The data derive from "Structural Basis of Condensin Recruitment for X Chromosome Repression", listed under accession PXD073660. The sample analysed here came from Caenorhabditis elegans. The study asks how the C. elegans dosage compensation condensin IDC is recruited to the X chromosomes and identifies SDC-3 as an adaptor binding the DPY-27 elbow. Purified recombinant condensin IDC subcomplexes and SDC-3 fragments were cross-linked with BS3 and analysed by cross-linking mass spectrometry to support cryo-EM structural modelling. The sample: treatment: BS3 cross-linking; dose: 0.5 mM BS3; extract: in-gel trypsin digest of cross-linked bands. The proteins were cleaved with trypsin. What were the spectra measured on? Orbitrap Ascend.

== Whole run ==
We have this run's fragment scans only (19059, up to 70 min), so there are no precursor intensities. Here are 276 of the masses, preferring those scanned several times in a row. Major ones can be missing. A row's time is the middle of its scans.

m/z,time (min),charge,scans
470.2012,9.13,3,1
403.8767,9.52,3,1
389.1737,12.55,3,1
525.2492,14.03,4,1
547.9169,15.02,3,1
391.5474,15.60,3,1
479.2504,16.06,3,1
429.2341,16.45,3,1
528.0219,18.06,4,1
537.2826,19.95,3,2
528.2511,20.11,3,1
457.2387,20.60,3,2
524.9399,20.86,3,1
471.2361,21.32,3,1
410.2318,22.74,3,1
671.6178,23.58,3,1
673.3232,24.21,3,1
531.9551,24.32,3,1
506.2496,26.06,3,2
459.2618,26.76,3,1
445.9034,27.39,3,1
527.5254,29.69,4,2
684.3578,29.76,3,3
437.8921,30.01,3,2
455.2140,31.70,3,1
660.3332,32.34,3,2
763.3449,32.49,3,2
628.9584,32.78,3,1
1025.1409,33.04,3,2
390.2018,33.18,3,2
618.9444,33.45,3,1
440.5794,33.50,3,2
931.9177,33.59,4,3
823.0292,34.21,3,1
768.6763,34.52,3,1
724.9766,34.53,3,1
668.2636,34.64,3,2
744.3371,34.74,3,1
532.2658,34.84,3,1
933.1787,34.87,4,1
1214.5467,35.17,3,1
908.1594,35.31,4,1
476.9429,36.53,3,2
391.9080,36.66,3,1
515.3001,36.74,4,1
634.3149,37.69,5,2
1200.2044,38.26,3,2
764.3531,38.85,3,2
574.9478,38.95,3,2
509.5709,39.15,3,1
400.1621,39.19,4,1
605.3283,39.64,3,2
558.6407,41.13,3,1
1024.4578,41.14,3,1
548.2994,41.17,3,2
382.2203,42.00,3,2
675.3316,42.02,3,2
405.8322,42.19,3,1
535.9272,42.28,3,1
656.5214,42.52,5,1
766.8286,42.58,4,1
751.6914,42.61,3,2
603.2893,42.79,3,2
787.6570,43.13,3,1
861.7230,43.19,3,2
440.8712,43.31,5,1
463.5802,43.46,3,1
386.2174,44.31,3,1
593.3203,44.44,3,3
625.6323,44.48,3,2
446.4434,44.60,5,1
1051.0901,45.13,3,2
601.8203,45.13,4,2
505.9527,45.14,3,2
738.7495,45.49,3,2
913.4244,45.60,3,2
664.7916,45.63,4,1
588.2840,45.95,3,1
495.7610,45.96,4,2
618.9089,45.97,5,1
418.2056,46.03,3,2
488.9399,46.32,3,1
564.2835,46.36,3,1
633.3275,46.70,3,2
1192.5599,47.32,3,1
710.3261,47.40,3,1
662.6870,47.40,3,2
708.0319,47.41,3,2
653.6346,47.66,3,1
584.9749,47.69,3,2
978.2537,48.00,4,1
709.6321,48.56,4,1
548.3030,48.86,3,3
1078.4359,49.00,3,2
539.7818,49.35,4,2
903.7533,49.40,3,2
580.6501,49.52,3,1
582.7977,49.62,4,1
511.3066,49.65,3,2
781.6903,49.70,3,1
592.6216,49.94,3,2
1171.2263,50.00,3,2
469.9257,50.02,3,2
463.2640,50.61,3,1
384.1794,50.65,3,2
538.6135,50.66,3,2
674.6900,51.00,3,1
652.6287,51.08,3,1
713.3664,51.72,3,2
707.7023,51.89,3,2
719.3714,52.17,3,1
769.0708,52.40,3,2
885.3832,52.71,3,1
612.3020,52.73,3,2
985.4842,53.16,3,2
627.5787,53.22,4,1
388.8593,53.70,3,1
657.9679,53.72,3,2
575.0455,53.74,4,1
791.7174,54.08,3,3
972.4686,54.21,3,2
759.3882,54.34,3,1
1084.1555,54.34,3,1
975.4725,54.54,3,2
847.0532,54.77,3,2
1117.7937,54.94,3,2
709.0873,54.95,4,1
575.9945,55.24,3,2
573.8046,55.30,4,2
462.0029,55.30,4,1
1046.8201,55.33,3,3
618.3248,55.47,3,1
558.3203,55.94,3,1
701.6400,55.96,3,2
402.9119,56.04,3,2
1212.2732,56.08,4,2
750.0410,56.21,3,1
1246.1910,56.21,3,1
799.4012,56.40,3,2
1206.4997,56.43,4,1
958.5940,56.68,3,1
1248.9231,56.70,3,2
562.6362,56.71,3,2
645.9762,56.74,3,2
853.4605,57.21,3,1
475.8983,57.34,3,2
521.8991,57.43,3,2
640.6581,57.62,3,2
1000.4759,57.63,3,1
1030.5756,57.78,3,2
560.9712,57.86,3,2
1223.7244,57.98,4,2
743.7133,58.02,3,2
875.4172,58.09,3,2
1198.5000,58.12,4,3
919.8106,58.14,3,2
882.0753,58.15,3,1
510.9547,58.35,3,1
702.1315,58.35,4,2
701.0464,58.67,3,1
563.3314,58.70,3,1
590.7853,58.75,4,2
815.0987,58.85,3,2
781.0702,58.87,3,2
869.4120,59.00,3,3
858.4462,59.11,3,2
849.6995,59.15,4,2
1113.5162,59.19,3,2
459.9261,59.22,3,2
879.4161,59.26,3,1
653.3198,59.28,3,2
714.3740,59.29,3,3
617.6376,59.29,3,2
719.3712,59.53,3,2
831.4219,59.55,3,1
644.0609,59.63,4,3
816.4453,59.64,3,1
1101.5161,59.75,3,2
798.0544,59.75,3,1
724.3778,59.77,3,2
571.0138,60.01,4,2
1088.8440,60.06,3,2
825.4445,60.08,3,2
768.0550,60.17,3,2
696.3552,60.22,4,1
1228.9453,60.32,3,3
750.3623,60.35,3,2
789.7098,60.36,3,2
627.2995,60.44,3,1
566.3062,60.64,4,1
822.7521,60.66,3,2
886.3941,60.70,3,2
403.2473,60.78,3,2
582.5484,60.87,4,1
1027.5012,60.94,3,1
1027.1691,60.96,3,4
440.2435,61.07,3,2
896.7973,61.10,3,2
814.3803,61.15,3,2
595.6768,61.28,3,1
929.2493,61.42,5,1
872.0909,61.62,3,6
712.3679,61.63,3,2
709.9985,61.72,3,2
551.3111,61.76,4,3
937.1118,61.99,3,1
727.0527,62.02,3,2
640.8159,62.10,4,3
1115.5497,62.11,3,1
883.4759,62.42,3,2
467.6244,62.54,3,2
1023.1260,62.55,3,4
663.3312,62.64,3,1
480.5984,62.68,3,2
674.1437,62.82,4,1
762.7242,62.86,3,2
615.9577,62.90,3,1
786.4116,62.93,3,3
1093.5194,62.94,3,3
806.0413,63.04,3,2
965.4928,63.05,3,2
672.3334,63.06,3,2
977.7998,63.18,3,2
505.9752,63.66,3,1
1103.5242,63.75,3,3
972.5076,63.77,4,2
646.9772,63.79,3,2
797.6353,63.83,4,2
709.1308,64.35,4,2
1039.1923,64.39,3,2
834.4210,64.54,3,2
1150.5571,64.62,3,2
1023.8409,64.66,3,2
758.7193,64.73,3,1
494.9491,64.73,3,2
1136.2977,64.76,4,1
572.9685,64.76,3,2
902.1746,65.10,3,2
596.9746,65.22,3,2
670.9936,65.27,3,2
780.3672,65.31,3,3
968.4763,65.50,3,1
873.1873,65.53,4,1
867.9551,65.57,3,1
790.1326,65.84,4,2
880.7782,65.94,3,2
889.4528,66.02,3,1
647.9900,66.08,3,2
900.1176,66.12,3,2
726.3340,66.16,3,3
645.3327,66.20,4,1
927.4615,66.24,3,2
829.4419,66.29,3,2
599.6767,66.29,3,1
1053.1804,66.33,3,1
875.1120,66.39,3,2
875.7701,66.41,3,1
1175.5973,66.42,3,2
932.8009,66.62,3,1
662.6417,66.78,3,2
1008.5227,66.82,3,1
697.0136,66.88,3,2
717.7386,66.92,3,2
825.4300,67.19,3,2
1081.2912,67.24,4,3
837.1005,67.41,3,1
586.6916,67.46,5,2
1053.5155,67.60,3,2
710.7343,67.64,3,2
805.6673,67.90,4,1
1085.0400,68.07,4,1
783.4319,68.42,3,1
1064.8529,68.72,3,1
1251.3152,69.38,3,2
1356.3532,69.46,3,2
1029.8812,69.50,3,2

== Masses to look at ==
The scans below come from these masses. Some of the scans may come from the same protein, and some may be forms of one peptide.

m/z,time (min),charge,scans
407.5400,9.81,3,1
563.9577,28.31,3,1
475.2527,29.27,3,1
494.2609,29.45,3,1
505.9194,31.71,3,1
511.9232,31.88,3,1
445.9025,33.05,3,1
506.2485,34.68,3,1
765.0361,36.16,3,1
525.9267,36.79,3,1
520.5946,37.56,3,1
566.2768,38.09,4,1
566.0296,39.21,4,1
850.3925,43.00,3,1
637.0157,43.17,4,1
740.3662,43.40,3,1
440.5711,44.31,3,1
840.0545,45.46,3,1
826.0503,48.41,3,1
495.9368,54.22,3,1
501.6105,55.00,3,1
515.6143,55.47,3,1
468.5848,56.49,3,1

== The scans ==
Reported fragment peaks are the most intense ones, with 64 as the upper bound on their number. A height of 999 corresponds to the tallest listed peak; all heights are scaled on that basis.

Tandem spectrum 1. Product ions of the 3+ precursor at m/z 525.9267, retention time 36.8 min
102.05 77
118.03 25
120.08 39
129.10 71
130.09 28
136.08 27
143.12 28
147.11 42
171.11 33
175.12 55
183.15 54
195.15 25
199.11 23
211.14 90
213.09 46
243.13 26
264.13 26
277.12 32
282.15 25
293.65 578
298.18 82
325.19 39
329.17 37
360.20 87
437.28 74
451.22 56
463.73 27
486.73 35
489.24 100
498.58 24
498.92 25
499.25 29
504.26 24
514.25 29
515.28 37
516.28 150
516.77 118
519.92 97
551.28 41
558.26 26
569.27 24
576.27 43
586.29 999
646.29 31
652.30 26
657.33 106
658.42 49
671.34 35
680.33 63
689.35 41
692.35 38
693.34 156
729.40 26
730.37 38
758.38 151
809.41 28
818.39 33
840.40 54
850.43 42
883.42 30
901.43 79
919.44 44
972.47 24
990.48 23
Ion assignments: 102.05 immonium E, 120.08 immonium F, 175.12 y1, 243.13 internal EI, 277.12 internal FE, 282.15 b2-H2O, 293.65 y5^2, 329.17 y6^2, 360.20 y3, 451.22 b7-H2O^2, 486.73 b8-H2O^2, 489.24 y4, 519.92 p-H2O^3, 558.26 b4-H2O, 569.27 y5-NH3, 576.27 b4, 586.29 y5, 657.33 y6, 671.34 b5-H2O, 689.35 b5, 758.38 y7, 818.39 b6, 901.43 b7-H2O, 919.44 b7, 972.47 b8-H2O, 990.48 b8
Matches:
* [+42.0106]-EKFEIETAPENAR (probable)

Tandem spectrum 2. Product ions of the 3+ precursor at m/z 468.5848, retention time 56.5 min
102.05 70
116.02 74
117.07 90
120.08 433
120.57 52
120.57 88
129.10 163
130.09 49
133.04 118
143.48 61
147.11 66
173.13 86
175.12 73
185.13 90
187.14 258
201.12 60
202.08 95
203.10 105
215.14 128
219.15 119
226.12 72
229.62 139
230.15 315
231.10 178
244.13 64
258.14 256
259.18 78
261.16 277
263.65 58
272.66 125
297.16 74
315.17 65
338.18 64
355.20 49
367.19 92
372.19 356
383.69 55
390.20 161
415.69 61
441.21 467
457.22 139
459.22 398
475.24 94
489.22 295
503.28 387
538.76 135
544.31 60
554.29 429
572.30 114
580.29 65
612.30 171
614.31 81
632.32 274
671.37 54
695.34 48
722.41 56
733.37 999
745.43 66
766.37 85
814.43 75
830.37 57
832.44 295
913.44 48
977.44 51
Ion assignments: 102.05 immonium E, 117.07 a1, 129.10 y1-H2O, 130.09 y1-NH3, 147.11 y1, 173.13 internal SI-CO, 201.12 internal SI, 202.08 internal NS, 203.10 internal TE-CO, 230.15 a2, 231.10 internal TE, 244.13 y2-NH3, 258.14 b2, 261.16 y2, 297.16 internal LNS-H2O, 315.17 internal LNS, 367.19 y6^2, 372.19 b3, 390.20 y3, 441.21 b4-H2O, 459.22 b4, 503.28 y4, 544.31 a5, 554.29 b5-H2O, 572.30 b5, 614.31 y5-H2O, 632.32 y5, 671.37 b6, 733.37 y6, 814.43 y7-H2O, 832.44 y7
Matches:
* [+57.0215]-SLNSIVTELENK (favoured)

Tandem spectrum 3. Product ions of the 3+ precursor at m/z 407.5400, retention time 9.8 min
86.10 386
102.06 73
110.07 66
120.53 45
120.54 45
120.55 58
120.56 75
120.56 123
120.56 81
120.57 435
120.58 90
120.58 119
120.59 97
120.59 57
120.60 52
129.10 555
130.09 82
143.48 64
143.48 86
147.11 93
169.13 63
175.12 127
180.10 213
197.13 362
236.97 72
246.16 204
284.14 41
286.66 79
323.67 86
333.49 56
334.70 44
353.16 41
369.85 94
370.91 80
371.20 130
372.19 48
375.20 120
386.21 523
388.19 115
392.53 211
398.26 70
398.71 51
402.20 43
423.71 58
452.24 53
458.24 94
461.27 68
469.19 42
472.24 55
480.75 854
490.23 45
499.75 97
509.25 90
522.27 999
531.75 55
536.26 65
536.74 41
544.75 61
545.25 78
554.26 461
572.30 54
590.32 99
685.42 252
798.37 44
Ion assignments: 86.10 immonium L/I, 102.06 immonium E, 175.12 y1, 197.13 b2-CH4SO, 246.16 y2, 323.67 y5^2, 369.85 y8^3, 375.20 y3, 386.21 p-CH4SO^3, 388.19 y6^2, 423.71 b6^2, 472.24 y7-NH3^2, 480.75 y7^2, 490.23 y4, 522.27 y8-CH4SO^2, 554.26 y8^2
Matches:
* LM[+15.9949]K[+57.0215]ERDEAR (favoured)

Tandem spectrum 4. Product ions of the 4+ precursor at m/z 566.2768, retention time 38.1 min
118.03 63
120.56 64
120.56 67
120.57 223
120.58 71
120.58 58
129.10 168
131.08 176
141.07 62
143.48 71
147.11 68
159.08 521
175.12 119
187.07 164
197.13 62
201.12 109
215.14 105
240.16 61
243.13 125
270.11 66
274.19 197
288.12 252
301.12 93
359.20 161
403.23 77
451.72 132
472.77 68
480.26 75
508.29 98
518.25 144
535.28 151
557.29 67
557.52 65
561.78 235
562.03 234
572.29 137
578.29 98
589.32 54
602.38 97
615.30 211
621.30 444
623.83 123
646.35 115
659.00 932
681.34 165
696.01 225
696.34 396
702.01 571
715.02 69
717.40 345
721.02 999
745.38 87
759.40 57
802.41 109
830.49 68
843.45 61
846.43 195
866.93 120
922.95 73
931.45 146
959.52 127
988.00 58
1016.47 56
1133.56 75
Ion assignments: nothing assigned
Matches: unidentified

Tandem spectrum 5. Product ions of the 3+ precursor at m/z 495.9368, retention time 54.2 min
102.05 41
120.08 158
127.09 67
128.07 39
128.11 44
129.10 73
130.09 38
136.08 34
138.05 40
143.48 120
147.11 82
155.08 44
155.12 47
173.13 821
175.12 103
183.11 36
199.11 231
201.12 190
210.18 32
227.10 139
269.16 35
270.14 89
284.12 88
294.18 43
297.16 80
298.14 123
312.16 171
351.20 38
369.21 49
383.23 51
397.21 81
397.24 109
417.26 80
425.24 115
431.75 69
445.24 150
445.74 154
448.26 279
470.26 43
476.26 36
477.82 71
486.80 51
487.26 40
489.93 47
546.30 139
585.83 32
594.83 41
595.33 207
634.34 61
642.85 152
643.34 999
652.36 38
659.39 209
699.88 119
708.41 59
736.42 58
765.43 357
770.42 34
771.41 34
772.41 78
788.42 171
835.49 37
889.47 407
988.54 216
Ion assignments: 102.05 immonium E, 173.13 a2, 175.12 y1, 183.11 b2-H2O, 201.12 b2, 270.14 a3, 298.14 b3, 397.21 internal N[-17.0265]SIV, 417.26 y3, 445.24 y7^2, 445.74 y7^2 13C, 489.93 p-H2O^3, 546.30 y4, 585.83 y10-H2O^2, 594.83 y10^2, 634.34 y11-H2O^2, 643.34 y11^2, 659.39 y5, 699.88 y12^2, 770.42 y6-H2O, 788.42 y6, 889.47 y7, 988.54 y8
Matches:
* SLN[-17.0265]SIVTELENKR (favoured)

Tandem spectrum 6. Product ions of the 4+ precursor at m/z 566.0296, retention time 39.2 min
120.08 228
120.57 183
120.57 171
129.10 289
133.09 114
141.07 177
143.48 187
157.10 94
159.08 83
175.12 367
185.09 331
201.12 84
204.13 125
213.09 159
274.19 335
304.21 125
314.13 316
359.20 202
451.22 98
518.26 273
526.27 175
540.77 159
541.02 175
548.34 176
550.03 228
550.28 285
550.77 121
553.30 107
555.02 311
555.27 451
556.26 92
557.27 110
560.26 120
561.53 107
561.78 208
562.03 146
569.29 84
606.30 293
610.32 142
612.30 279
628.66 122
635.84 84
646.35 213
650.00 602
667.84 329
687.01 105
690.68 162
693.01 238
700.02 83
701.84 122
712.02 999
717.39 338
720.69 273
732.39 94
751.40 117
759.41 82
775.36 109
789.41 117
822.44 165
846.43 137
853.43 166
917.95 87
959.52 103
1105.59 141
Ion assignments: 157.10 a2, 175.12 y1, 185.09 b2, 274.19 y2, 314.13 b3, 359.20 y6^2, 518.26 y4, 526.27 y13^3, 550.03 p-CH4SO^4, 550.28 p-CH4SO^4 13C, 556.26 b5, 561.53 p-H2O^4, 561.78 p-NH3^4, 562.03 p-NH3^4 13C, 569.29 y14^3, 610.32 y10^2, 612.30 y15^3, 635.84 y11-CH4SO^2, 646.35 y5, 650.00 y16^3, 667.84 y11^2, 693.01 y17^3, 712.02 y18^3, 717.39 y6, 846.43 y7, 853.43 y14^2, 917.95 y15^2, 959.52 y8
Matches:
* [+26.0157]-TGELEENKDIM[+15.9949]LEAKDEVR (favoured)

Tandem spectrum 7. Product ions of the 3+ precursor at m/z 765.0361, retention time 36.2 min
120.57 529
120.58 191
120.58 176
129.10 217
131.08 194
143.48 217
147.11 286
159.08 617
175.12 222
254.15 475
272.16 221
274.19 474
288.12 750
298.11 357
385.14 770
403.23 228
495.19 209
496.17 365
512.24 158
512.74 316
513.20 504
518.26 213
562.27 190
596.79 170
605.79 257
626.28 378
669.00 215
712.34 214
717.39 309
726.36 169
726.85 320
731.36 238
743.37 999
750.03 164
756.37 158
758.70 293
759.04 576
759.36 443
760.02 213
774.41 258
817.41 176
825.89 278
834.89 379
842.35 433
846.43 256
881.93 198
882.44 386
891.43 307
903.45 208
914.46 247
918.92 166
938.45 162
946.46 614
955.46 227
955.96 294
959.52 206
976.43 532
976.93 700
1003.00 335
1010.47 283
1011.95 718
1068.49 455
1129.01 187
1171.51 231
Ion assignments: 131.08 a2, 159.08 b2, 175.12 y1, 274.19 y2, 288.12 b3, 403.23 y3, 518.26 y4, 712.34 y17^3, 717.39 y6, 759.04 p-H2O^3, 759.36 p-NH3^3, 846.43 y7, 959.52 y8
Matches:
* TGELEENK[+58.0055]DIM[+15.9949]LEAKDEVR (favoured)

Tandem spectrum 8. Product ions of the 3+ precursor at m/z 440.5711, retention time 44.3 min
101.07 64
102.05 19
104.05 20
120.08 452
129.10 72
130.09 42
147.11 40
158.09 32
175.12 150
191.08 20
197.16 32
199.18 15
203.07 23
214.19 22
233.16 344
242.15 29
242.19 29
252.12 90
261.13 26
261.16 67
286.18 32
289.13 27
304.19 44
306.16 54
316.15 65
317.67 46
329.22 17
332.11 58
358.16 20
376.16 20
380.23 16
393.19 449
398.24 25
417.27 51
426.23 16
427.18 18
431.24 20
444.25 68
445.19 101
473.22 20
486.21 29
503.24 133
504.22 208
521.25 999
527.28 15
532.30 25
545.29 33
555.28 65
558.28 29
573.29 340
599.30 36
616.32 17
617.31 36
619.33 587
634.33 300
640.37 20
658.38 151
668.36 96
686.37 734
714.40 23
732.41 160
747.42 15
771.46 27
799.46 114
Ion assignments: 101.07 immonium Q, 102.05 immonium E, 104.05 immonium M, 158.09 y1-NH3, 175.12 y1, 203.07 internal SD, 214.19 a2, 242.15 internal LQ, 242.19 b2, 252.12 y4-H2O^2, 261.13 y4^2, 289.13 y2-NH3, 306.16 y2, 316.15 internal LSD, 317.67 y5^2, 329.22 b3, 332.11 internal SDE, 358.16 internal DEL, 376.16 y3-NH3, 393.19 y3, 426.23 b4-H2O, 444.25 b4, 445.19 internal LSDE, 503.24 y4-H2O, 504.22 y4-NH3, 521.25 y4, 545.29 a5, 555.28 b5-H2O, 573.29 b5, 616.32 y5-H2O, 617.31 y5-NH3, 634.33 y5, 658.38 a6, 668.36 b6-H2O, 686.37 b6, 747.42 y6, 771.46 a7, 799.46 b7
Matches:
* KLSDELLQSMR (secure)

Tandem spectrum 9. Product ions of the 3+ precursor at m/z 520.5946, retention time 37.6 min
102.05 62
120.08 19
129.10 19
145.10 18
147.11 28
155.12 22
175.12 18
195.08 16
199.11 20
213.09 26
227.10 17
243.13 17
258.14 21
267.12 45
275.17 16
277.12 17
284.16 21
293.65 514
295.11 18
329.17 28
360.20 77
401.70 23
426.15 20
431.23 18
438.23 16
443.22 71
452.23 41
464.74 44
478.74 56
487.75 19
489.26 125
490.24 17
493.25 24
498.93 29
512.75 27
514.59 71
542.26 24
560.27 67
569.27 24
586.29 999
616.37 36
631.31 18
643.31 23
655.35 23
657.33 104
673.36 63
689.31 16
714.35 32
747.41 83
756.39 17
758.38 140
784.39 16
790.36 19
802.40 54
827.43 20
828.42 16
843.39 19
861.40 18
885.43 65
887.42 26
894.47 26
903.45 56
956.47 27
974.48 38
Relative to scan 1, the neutral mass is about 16.00 Da lighter. Recurring here: scan 1's y1, y3, y5, y5^2, y6, y6^2 and y7. Moved by the same mass: that scan's b4 to 560.27, b5 to 673.36, b6 to 802.40, b7 to 903.45, b8 to 974.48.
Ion assignments: 102.05 immonium E, 120.08 immonium F, 175.12 y1, 199.11 internal PE-CO, 227.10 internal PE, 243.13 internal EI, 277.12 internal FE, 284.16 b2, 293.65 y5^2, 329.17 y6^2, 360.20 y3, 401.70 b6^2, 431.23 b3, 443.22 b7-H2O^2, 452.23 b7^2, 478.74 b8-H2O^2, 487.75 b8^2, 514.59 p-H2O^3, 542.26 b4-H2O, 560.27 b4, 569.27 y5-NH3, 586.29 y5, 655.35 b5-H2O, 657.33 y6, 673.36 b5, 758.38 y7, 784.39 b6-H2O, 802.40 b6, 885.43 b7-H2O, 887.42 y8, 903.45 b7, 956.47 b8-H2O, 974.48 b8
Matches:
* [+26.0157]-EKFEIETAPENAR (favoured)

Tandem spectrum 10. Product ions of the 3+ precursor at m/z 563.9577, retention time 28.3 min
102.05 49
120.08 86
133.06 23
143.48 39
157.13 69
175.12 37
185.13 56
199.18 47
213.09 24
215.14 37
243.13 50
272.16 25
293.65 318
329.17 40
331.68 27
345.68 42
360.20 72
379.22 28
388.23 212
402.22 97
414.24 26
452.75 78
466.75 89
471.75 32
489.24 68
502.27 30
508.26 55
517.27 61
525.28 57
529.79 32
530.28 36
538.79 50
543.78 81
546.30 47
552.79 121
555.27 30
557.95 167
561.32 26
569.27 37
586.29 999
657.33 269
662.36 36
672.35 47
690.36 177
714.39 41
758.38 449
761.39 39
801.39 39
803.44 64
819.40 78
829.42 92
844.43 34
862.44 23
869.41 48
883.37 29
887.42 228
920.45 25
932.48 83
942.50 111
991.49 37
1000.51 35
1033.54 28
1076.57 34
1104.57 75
Compared with scan 1, this peptide measures about 114.09 Da heavier. Recurring here: scan 1's y1, y3, y4, y5, y5^2, y6, y6^2 and y7. Moved by the same mass: that scan's b4 to 690.36 (b5 here), b5 to 803.44 (b6 here), b6 to 932.48 (b7 here), b7 to 1033.54 (b8 here), b8 to 1104.57 (b9 here).
Ion assignments: 102.05 immonium E, 120.08 immonium F, 175.12 y1, 215.14 internal EI-CO, 243.13 internal EI, 272.16 b4-H2O^2, 293.65 y5^2, 329.17 y6^2, 345.68 b5^2, 360.20 y3, 402.22 b6^2, 414.24 b3, 466.75 b7^2, 489.24 y4, 508.26 b8-H2O^2, 517.27 b8^2, 543.78 b9-H2O^2, 552.79 b9^2, 557.95 p-H2O^3, 561.32 b4, 569.27 y5-NH3, 586.29 y5, 657.33 y6, 662.36 a5, 672.35 b5-H2O, 690.36 b5, 758.38 y7, 803.44 b6, 869.41 y8-H2O, 887.42 y8, 932.48 b7, 1000.51 y9, 1033.54 b8, 1076.57 a9, 1104.57 b9
Matches:
* REKFEIETAPENAR (secure)

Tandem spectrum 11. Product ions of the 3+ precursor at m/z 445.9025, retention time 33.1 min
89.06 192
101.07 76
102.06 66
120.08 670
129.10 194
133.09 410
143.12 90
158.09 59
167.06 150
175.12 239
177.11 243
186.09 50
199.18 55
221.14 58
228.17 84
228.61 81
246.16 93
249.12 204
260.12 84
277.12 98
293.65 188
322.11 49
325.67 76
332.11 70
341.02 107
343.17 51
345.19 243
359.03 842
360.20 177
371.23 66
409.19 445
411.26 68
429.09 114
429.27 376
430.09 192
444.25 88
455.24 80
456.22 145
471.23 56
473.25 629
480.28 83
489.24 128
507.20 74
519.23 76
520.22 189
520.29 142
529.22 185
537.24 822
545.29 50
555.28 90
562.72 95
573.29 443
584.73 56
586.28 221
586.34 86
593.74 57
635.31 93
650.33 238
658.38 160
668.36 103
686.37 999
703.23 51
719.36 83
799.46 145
Relative to scan 8, the neutral mass is about 15.99 Da heavier. Recurring here: scan 8's b4, b5, b6, b7 and y1. Shifted by that mass, divided by the ion's charge: that scan's y3 to 409.19, y4 to 537.24, y5 to 650.33, y5^2 to 325.67.
Ion assignments: 101.07 immonium Q, 102.06 immonium E, 158.09 y1-NH3, 175.12 y1, 260.12 y4-H2O^2, 325.67 y5^2, 332.11 internal SDE, 345.19 y3-CH4SO, 409.19 y3, 444.25 b4, 473.25 y4-CH4SO, 519.23 y4-H2O, 520.22 y4-NH3, 537.24 y4, 545.29 a5, 555.28 b5-H2O, 573.29 b5, 650.33 y5, 658.38 a6, 668.36 b6-H2O, 686.37 b6, 799.46 b7
Matches:
* KLSDELLQSM[+15.9949]R (secure)

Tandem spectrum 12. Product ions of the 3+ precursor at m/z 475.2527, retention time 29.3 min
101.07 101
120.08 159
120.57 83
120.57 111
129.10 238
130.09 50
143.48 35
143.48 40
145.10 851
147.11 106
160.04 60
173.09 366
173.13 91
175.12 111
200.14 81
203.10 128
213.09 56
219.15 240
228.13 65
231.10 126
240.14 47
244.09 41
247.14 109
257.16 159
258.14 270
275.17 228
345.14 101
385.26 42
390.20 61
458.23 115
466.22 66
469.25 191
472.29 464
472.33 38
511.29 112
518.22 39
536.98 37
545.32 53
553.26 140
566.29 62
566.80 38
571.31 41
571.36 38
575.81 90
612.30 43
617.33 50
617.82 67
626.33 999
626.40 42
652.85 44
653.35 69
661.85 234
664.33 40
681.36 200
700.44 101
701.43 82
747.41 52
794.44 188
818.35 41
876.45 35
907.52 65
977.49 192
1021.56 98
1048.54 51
Ion assignments: 101.07 immonium Q, 129.10 y1-H2O, 130.09 y1-NH3, 145.10 a2, 147.11 y1, 173.09 b2, 200.14 internal NL-CO, 203.10 internal TE-CO, 213.09 internal TE-H2O, 228.13 internal NL, 231.10 internal TE, 244.09 internal EN, 257.16 y2-H2O, 258.14 y2-NH3, 275.17 y2, 345.14 internal TEN, 390.20 y3, 458.23 internal TENL, 469.25 p-H2O^3, 511.29 y8^2, 553.26 y4, 566.29 b10-H2O^2, 575.81 y9^2, 612.30 b6-H2O, 617.33 y10-H2O^2, 617.82 y10-NH3^2, 626.33 y10^2, 652.85 y11-H2O^2, 653.35 y11-H2O^2 13C, 661.85 y11^2, 664.33 y5-NH3, 681.36 y5, 794.44 y6, 907.52 y7, 1021.56 y8
Matches:
* TATENLIKYDQK (secure)

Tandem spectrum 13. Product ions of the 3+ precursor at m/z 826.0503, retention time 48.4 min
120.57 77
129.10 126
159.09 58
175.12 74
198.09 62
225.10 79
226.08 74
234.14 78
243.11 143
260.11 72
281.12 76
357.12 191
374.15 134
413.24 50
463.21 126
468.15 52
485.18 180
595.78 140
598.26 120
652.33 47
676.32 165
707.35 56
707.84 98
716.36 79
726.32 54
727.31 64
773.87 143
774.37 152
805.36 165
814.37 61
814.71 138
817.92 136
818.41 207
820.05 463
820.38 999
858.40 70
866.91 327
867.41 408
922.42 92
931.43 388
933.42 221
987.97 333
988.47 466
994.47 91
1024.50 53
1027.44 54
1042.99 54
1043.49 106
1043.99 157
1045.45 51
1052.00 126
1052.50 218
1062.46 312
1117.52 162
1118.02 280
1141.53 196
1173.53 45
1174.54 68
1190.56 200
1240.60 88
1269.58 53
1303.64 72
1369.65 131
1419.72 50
Ion assignments: 159.09 immonium W, 175.12 y1, 225.10 b2-H2O, 226.08 b2-NH3, 243.11 b2, 260.11 internal MQ, 357.12 b3-NH3, 374.15 b3, 463.21 y3, 485.18 b4-NH3, 595.78 y9^2, 598.26 b5-NH3, 652.33 y10^2, 676.32 y5, 707.35 y11-H2O^2, 707.84 b11^2, 716.36 y11^2, 726.32 b6-H2O, 727.31 b6-NH3, 773.87 y12^2, 774.37 y12^2 13C, 805.36 y6, 820.05 p-H2O^3, 820.38 p-NH3^3, 858.40 y13-NH3^2, 866.91 y13^2, 867.41 y13^2 13C, 922.42 y14-H2O^2, 931.43 y14^2, 933.42 y7, 987.97 y15^2, 988.47 y15^2 13C, 1027.44 b8-H2O, 1042.99 y16-H2O^2, 1043.49 y16-NH3^2, 1043.99 y16-NH3^2 13C, 1045.45 b8, 1052.00 y16^2, 1052.50 y16^2 13C, 1062.46 y8, 1117.52 y17^2, 1118.02 y17^2 13C, 1173.53 y9-NH3, 1174.54 y18^2, 1190.56 y9, 1303.64 y10
Matches:
* QNMQLEWDQLKEQENVC[+57.0215]QR (secure)

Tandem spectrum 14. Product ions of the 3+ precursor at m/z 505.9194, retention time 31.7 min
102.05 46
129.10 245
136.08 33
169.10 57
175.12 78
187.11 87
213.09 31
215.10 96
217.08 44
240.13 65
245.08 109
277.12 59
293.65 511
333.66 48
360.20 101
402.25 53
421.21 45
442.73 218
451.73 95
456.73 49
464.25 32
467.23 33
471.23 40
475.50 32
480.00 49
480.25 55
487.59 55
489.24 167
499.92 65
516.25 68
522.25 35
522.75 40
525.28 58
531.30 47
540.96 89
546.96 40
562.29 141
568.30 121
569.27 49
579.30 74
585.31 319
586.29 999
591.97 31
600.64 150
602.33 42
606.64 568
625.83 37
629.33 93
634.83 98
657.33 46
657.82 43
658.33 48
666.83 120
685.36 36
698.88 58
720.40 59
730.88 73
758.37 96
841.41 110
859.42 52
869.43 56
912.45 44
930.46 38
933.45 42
Ion assignments: 102.05 a1, 169.10 internal AP, 175.12 y1, 213.09 internal ET[-18.0106], 240.13 b2-H2O, 277.12 internal FE, 293.65 y5^2, 360.20 y3, 421.21 b7-H2O^2, 456.73 b8-H2O^2, 471.23 y4-H2O, 489.24 y4, 499.92 p-H2O^3, 516.25 b4-H2O, 569.27 y5-NH3, 586.29 y5, 629.33 b5-H2O, 657.33 y6, 758.37 b6-H2O, 841.41 b7-H2O, 859.42 b7, 912.45 b8-H2O, 930.46 b8
Matches:
* EKFEIET[-18.0106]APENAR (outside chance)
* EKFEIE[-18.0106]TAPENAR (outside chance)
* EKFE[-18.0106]IETAPENAR (outside chance)
* E[-18.0106]KFEIETAPENAR (outside chance)
Same sequence; the site is what is uncertain.

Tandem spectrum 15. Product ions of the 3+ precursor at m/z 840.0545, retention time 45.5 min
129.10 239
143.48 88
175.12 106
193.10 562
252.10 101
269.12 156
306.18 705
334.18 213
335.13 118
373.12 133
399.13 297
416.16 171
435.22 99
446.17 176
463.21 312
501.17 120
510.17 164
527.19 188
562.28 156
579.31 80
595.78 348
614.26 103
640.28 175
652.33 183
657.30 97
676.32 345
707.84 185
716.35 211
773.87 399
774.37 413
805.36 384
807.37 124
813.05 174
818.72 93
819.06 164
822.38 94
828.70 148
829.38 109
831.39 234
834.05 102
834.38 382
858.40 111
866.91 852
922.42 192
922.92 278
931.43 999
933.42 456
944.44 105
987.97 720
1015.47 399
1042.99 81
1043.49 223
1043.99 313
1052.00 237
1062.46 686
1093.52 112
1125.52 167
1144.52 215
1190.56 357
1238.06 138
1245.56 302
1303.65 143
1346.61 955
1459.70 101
Ion assignments: 175.12 y1, 399.13 b3-NH3, 416.16 b3, 463.21 y3, 527.19 b4-NH3, 562.28 y4, 595.78 y9^2, 640.28 b5-NH3, 652.33 y10^2, 657.30 b5, 676.32 y5, 707.84 y11-NH3^2, 716.35 y11^2, 773.87 y12^2, 774.37 y12^2 13C, 805.36 y6, 834.05 p-H2O^3, 834.38 p-NH3^3, 858.40 y13-NH3^2, 866.91 y13^2, 922.42 y14-H2O^2, 922.92 y14-H2O^2 13C, 931.43 y14^2, 933.42 y7, 987.97 y15^2, 1042.99 y16-H2O^2, 1043.49 y16-NH3^2, 1043.99 y16-NH3^2 13C, 1052.00 y16^2, 1062.46 y8, 1190.56 y9, 1303.65 y10
Matches:
* [+42.0106]-QNMQLEWDQLKEQENVC[+57.0215]QR (outside chance)

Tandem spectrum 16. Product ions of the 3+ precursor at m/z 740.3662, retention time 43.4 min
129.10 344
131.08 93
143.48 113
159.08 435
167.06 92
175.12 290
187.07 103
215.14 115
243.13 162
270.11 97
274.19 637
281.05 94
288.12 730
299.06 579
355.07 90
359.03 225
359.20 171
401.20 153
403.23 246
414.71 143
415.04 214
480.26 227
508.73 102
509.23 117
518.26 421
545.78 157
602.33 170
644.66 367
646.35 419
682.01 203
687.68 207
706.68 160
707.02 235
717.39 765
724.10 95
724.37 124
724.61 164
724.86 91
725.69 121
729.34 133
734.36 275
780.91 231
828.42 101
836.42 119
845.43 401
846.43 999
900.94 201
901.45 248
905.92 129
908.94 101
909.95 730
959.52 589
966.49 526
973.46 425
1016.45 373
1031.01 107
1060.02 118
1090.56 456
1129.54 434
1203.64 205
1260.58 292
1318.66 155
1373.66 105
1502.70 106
Ion assignments: 131.08 a2, 159.08 b2, 175.12 y1, 187.07 internal GE, 215.14 internal EL-CO, 243.13 internal EL, 270.11 b3-H2O, 274.19 y2, 288.12 b3, 359.20 y6^2, 401.20 b4, 403.23 y3, 414.71 y7-H2O^2, 480.26 y8^2, 508.73 b9^2, 509.23 b9^2 13C, 518.26 y4, 545.78 y9^2, 602.33 y10^2, 644.66 y16^3, 646.35 y5, 687.68 y17^3, 706.68 y18^3, 707.02 y18^3 13C, 717.39 y6, 734.36 p-H2O^3, 780.91 y13^2, 828.42 y7-H2O, 836.42 y14-H2O^2, 845.43 y14^2, 846.43 y7, 900.94 y15-H2O^2, 901.45 y15-H2O^2 13C, 908.94 b16^2, 909.95 y15^2, 959.52 y8, 966.49 y16^2, 973.46 b17^2, 1016.45 b9, 1031.01 y17^2, 1090.56 y9, 1129.54 b10, 1203.64 y10, 1260.58 b11, 1318.66 y11, 1373.66 b12, 1502.70 b13
Matches:
* TGELEENKDIMLEAKDEVR (secure)

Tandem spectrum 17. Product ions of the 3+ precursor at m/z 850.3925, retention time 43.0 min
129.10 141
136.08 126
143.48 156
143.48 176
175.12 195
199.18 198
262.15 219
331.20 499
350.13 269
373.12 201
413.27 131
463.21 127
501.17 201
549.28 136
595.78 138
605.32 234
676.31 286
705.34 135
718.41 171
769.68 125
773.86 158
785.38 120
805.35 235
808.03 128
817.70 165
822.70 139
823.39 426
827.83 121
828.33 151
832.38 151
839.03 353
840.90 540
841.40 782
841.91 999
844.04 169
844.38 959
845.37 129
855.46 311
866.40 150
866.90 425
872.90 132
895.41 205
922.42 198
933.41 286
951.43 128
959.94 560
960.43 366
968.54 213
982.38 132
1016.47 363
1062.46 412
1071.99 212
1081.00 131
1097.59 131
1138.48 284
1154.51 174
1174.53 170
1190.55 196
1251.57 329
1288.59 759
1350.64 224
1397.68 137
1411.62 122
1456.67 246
Relative to scan 13, this peptide measures about 73.03 Da heavier. The peaks in common include scan 13's y5, y6, y7, y8, y9, y9^2, y12^2 and y13^2.
Ion assignments: 175.12 y1, 373.12 b3-NH3, 463.21 y3, 501.17 b4-NH3, 595.78 y9^2, 676.31 y5, 769.68 y17^3, 773.86 y12^2, 805.35 y6, 844.38 p-H2O^3, 866.90 y13^2, 872.90 b13^2, 933.41 y7, 951.43 y14-NH3^2, 959.94 y14^2, 1016.47 y15^2, 1062.46 y8, 1071.99 y16-NH3^2, 1190.55 y9
Matches:
* QNM[+15.9949]QLE[+57.0215]WDQLKEQENVC[+57.0215]QR (favoured)

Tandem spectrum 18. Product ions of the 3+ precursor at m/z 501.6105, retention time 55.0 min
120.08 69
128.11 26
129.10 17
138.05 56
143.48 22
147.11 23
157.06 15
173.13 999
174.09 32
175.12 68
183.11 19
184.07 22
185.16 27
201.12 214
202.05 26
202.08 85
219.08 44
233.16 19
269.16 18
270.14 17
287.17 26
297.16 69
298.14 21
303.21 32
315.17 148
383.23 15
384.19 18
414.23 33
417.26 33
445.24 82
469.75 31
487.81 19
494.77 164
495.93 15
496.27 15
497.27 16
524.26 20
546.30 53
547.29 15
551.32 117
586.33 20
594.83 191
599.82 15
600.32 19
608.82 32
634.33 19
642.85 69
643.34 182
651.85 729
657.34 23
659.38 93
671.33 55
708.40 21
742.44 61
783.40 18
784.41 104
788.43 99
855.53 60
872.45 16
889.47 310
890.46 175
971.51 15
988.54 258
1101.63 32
Ion assignments: 173.13 a2, 174.09 internal NS-CO, 175.12 y1, 183.11 b2-H2O, 184.07 internal NS-H2O, 201.12 b2, 202.08 internal NS, 287.17 a3, 297.16 b3-H2O, 298.14 b3-NH3, 303.21 y2, 315.17 b3, 384.19 b4-H2O, 414.23 internal NSIV, 417.26 y3, 445.24 y7^2, 494.77 y8^2, 495.93 p-NH3^3, 496.27 p-NH3^3 13C, 497.27 b5-H2O, 546.30 y4, 551.32 y9^2, 594.83 y10^2, 642.85 y11-H2O^2, 643.34 y11-NH3^2, 651.85 y11^2, 659.38 y5, 708.40 y12^2, 788.43 y6, 872.45 y7-NH3, 889.47 y7, 971.51 y8-NH3, 988.54 y8, 1101.63 y9
Matches:
* SLNSIVTELENKR (secure)

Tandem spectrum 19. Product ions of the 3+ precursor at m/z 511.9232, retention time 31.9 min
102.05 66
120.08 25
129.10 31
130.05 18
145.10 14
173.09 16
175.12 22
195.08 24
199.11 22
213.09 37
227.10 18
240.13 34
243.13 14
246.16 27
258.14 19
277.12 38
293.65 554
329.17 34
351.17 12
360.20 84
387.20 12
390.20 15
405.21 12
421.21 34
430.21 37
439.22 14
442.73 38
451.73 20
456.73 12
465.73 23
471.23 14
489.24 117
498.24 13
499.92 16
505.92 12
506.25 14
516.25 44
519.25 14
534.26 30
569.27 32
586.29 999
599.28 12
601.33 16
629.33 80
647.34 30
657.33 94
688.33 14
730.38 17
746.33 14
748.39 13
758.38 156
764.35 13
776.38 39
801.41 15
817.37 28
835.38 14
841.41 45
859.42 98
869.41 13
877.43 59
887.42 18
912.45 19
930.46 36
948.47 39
Relative to scan 1, this peptide measures about 42.01 Da lighter. Shared peaks include scan 1's y1, y3, y4, y5, y5^2, y6, y6^2 and y7. Moved by the same mass: scan 1's b4 to 534.26, b5 to 647.34, b6 to 776.38, b7 to 877.43, b8 to 948.47.
Ion assignments: 102.05 a1, 120.08 immonium F, 145.10 internal TA-CO, 173.09 internal TA, 175.12 y1, 199.11 internal PE-CO, 227.10 internal PE, 240.13 b2-H2O, 243.13 internal EI, 246.16 y2, 258.14 b2, 277.12 internal FE, 293.65 y5^2, 329.17 y6^2, 360.20 y3, 387.20 b3-H2O, 390.20 internal FEI, 405.21 b3, 430.21 b7-H2O^2, 439.22 b7^2, 465.73 b8-H2O^2, 471.23 y4-H2O, 489.24 y4, 505.92 p-H2O^3, 506.25 p-H2O^3 13C, 516.25 b4-H2O, 519.25 internal FEIE, 534.26 b4, 569.27 y5-NH3, 586.29 y5, 629.33 b5-H2O, 647.34 b5, 657.33 y6, 748.39 a6, 758.38 y7, 776.38 b6, 859.42 b7-H2O, 869.41 y8-H2O, 877.43 b7, 887.42 y8, 930.46 b8-H2O, 948.47 b8
Matches:
* EKFEIETAPENAR (secure)

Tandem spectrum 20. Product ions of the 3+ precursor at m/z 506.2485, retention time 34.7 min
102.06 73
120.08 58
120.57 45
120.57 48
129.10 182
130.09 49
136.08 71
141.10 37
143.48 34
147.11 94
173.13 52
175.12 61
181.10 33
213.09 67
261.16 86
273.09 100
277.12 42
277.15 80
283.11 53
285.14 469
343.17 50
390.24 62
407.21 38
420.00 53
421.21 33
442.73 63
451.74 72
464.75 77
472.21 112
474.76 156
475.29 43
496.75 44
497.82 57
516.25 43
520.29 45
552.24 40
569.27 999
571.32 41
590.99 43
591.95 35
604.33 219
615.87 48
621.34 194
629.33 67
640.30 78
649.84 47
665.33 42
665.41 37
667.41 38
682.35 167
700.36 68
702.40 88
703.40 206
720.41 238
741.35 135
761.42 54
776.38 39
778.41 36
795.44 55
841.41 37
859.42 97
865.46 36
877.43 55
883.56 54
Against scan 19, the neutral mass is about 17.02 Da lighter. Shared peaks include scan 19's b6, b7 and y1. Shifted by that mass, divided by the ion's charge: scan 19's y3 to 343.17, y4 to 472.21, y5 to 569.27, y5^2 to 285.14, y6 to 640.30.
Ion assignments: 102.06 a1, 120.08 immonium F, 120.57 b2-H2O^2, 175.12 y1, 277.12 internal FE, 285.14 y5^2, 343.17 y3, 472.21 y4, 516.25 b4-H2O, 552.24 y5-NH3, 569.27 y5, 629.33 b5-H2O, 640.30 y6, 741.35 y7, 776.38 b6, 859.42 b7-H2O, 877.43 b7
Matches:
* EKFEIETAPEN[-17.0265]AR (favoured)

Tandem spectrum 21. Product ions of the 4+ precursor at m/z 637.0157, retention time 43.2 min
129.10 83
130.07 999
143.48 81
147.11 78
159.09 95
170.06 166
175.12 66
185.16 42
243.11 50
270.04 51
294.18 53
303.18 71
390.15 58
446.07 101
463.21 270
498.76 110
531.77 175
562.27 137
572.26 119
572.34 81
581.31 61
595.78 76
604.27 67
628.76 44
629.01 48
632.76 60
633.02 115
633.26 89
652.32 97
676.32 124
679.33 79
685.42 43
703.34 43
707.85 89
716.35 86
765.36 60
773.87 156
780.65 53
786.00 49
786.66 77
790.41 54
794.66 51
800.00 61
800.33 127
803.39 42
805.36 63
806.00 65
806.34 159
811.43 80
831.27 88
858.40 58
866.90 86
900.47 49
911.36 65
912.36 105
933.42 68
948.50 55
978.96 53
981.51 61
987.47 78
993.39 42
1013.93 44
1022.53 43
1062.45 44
Compared with scan 13, the neutral mass is about 68.90 Da heavier. The peaks in common include scan 13's y3, y5, y6, y7, y8, y9^2, y10^2 and y11^2.
Ion assignments: 159.09 immonium W, 175.12 y1, 243.11 b2, 303.18 y2, 390.15 b3, 463.21 y3, 562.27 y4, 595.78 y9^2, 632.76 p-NH3^4, 633.02 p-NH3^4 13C, 652.32 y10^2, 676.32 y5, 707.85 y11-NH3^2, 716.35 y11^2, 800.33 y12^2, 805.36 y6, 806.34 y18^3, 933.42 y7, 1062.45 y8
Matches:
* QNM[+15.9949]QLEWDQLKEQENVC[+57.0215]QR + an iron(III) ion in place of three protons (+52.911 Da) (site open) (probable)

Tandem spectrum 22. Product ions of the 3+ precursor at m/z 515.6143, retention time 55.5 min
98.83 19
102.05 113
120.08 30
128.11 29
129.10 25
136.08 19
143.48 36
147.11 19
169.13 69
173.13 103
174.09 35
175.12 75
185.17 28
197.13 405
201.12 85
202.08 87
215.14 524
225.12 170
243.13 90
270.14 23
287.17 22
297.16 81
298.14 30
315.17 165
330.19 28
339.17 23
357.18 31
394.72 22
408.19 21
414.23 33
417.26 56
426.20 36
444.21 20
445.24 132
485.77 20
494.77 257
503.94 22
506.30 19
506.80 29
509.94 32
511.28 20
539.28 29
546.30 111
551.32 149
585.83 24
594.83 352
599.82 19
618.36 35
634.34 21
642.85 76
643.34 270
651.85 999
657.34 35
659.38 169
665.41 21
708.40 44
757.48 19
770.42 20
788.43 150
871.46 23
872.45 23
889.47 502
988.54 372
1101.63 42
Against scan 18, the neutral mass is about 42.01 Da heavier. The peaks in common include scan 18's y7^2, y8, y8^2, y9, y9^2, y10^2, y11^2 and y12^2. Shifted by that mass: scan 18's b2 to 243.13, b3 to 357.18.
Ion assignments: 102.05 a1, 173.13 internal SI-CO, 174.09 internal NS-CO, 175.12 y1, 201.12 internal SI, 202.08 internal NS, 215.14 a2, 225.12 b2-H2O, 243.13 b2, 297.16 internal LNS-H2O, 315.17 internal LNS, 330.19 y5^2, 339.17 b3-H2O, 357.18 b3, 394.72 y6^2, 414.23 internal NSIV, 417.26 y3, 426.20 b4-H2O, 444.21 b4, 445.24 y7^2, 485.77 y8-H2O^2, 494.77 y8^2, 509.94 p-NH3^3, 539.28 b5-H2O, 546.30 y4, 551.32 y9^2, 585.83 y10-H2O^2, 594.83 y10^2, 642.85 y11-H2O^2, 643.34 y11-NH3^2, 651.85 y11^2, 659.38 y5, 708.40 y12^2, 770.42 y6-H2O, 788.43 y6, 871.46 y7-H2O, 872.45 y7-NH3, 889.47 y7, 988.54 y8, 1101.63 y9
Matches:
* [+42.0106]-SLNSIVTELENKR (probable)

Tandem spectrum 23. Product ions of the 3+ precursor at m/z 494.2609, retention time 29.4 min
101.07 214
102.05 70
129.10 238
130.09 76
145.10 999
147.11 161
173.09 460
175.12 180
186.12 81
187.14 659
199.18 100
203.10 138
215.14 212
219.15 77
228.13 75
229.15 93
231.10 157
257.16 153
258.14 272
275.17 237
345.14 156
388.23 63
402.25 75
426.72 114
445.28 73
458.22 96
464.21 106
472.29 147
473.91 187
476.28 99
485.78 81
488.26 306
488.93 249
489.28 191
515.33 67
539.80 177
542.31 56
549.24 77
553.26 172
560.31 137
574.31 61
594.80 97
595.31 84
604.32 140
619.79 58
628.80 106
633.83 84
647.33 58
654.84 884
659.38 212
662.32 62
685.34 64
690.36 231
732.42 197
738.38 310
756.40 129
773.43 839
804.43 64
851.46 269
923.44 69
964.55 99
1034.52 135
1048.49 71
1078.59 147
Relative to scan 12, the neutral mass is about 57.02 Da heavier. Recurring here: scan 12's b2, y1, y2 and y4. Shifted by that mass, divided by the ion's charge: scan 12's y5 to 738.38, y6 to 851.46, y7 to 964.55, y8 to 1078.59, y8^2 to 539.80.
Ion assignments: 101.07 immonium Q, 102.05 immonium E, 129.10 y1-H2O, 130.09 y1-NH3, 145.10 a2, 147.11 y1, 173.09 b2, 203.10 internal TE-CO, 228.13 internal NL, 231.10 internal TE, 257.16 y2-H2O, 258.14 y2-NH3, 275.17 y2, 345.14 internal TEN, 458.22 internal TENL, 464.21 internal K[+57.0215]YD, 488.26 p-H2O^3, 539.80 y8^2, 553.26 y4, 594.80 b10-H2O^2, 595.31 y9-H2O^2, 604.32 y9^2, 654.84 y10^2, 690.36 y11^2, 738.38 y5, 851.46 y6, 964.55 y7, 1078.59 y8
Matches:
* TATENLIK[+57.0215]YDQK (probable)

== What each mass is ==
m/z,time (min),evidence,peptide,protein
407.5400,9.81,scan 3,LM[+15.9949]K[+57.0215]ERDEAR (uncertain),"dpy-27, if the peptide is right"
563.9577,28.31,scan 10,REKFEIETAPENAR,dpy-27
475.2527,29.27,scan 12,TATENLIKYDQK,dpy-27
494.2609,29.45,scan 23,TATENLIK[+57.0215]YDQK,dpy-27
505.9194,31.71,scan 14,EKFEIET[-18.0106]APENAR (site uncertain),dpy-27
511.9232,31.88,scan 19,EKFEIETAPENAR,dpy-27
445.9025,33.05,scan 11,KLSDELLQSM[+15.9949]R,dpy-27
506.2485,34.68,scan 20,EKFEIETAPEN[-17.0265]AR (uncertain),"dpy-27, if the peptide is right"
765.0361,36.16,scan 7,TGELEENK[+58.0055]DIM[+15.9949]LEAKDEVR (uncertain),"dpy-27, if the peptide is right"
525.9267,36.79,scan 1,[+42.0106]-EKFEIETAPENAR,dpy-27
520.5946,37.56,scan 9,[+26.0157]-EKFEIETAPENAR (uncertain),"dpy-27, if the peptide is right"
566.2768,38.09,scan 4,unlabelled,-
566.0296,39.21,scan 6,[+26.0157]-TGELEENKDIM[+15.9949]LEAKDEVR (uncertain),"dpy-27, if the peptide is right"
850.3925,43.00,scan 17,QNM[+15.9949]QLE[+57.0215]WDQLKEQENVC[+57.0215]QR (uncertain),"dpy-27, if the peptide is right"
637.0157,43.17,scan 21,"QNM[+15.9949]QLEWDQLKEQENVC[+57.0215]QR and an iron(III) ion in place of three protons (+52.911 Da), position not fixed by the fragments",dpy-27
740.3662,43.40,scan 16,TGELEENKDIMLEAKDEVR,dpy-27
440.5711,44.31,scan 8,KLSDELLQSMR,dpy-27
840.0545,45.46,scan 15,[+42.0106]-QNMQLEWDQLKEQENVC[+57.0215]QR (only a guess),"dpy-27, if the peptide is right"
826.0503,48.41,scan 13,QNMQLEWDQLKEQENVC[+57.0215]QR,dpy-27
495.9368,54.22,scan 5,SLN[-17.0265]SIVTELENKR (uncertain),"dpy-27, if the peptide is right"
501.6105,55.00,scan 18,SLNSIVTELENKR,dpy-27
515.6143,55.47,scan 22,[+42.0106]-SLNSIVTELENKR,dpy-27
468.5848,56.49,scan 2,[+57.0215]-SLNSIVTELENK (uncertain),"dpy-27, if the peptide is right"

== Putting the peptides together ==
- Scans 1, 8, 10, 11, 12, 13, 14, 16, 18, 19, 21, 22 and 23: 7 peptides of Chromosome condensation protein dpy-27 (dpy-27, P48996). These scans cover residues 354-372, 380-392, 432-445, 449-479 and 493-503 of its 1469 residues. Scans 2, 3, 5, 6, 7, 9, 15, 17 and 20 may belong here too.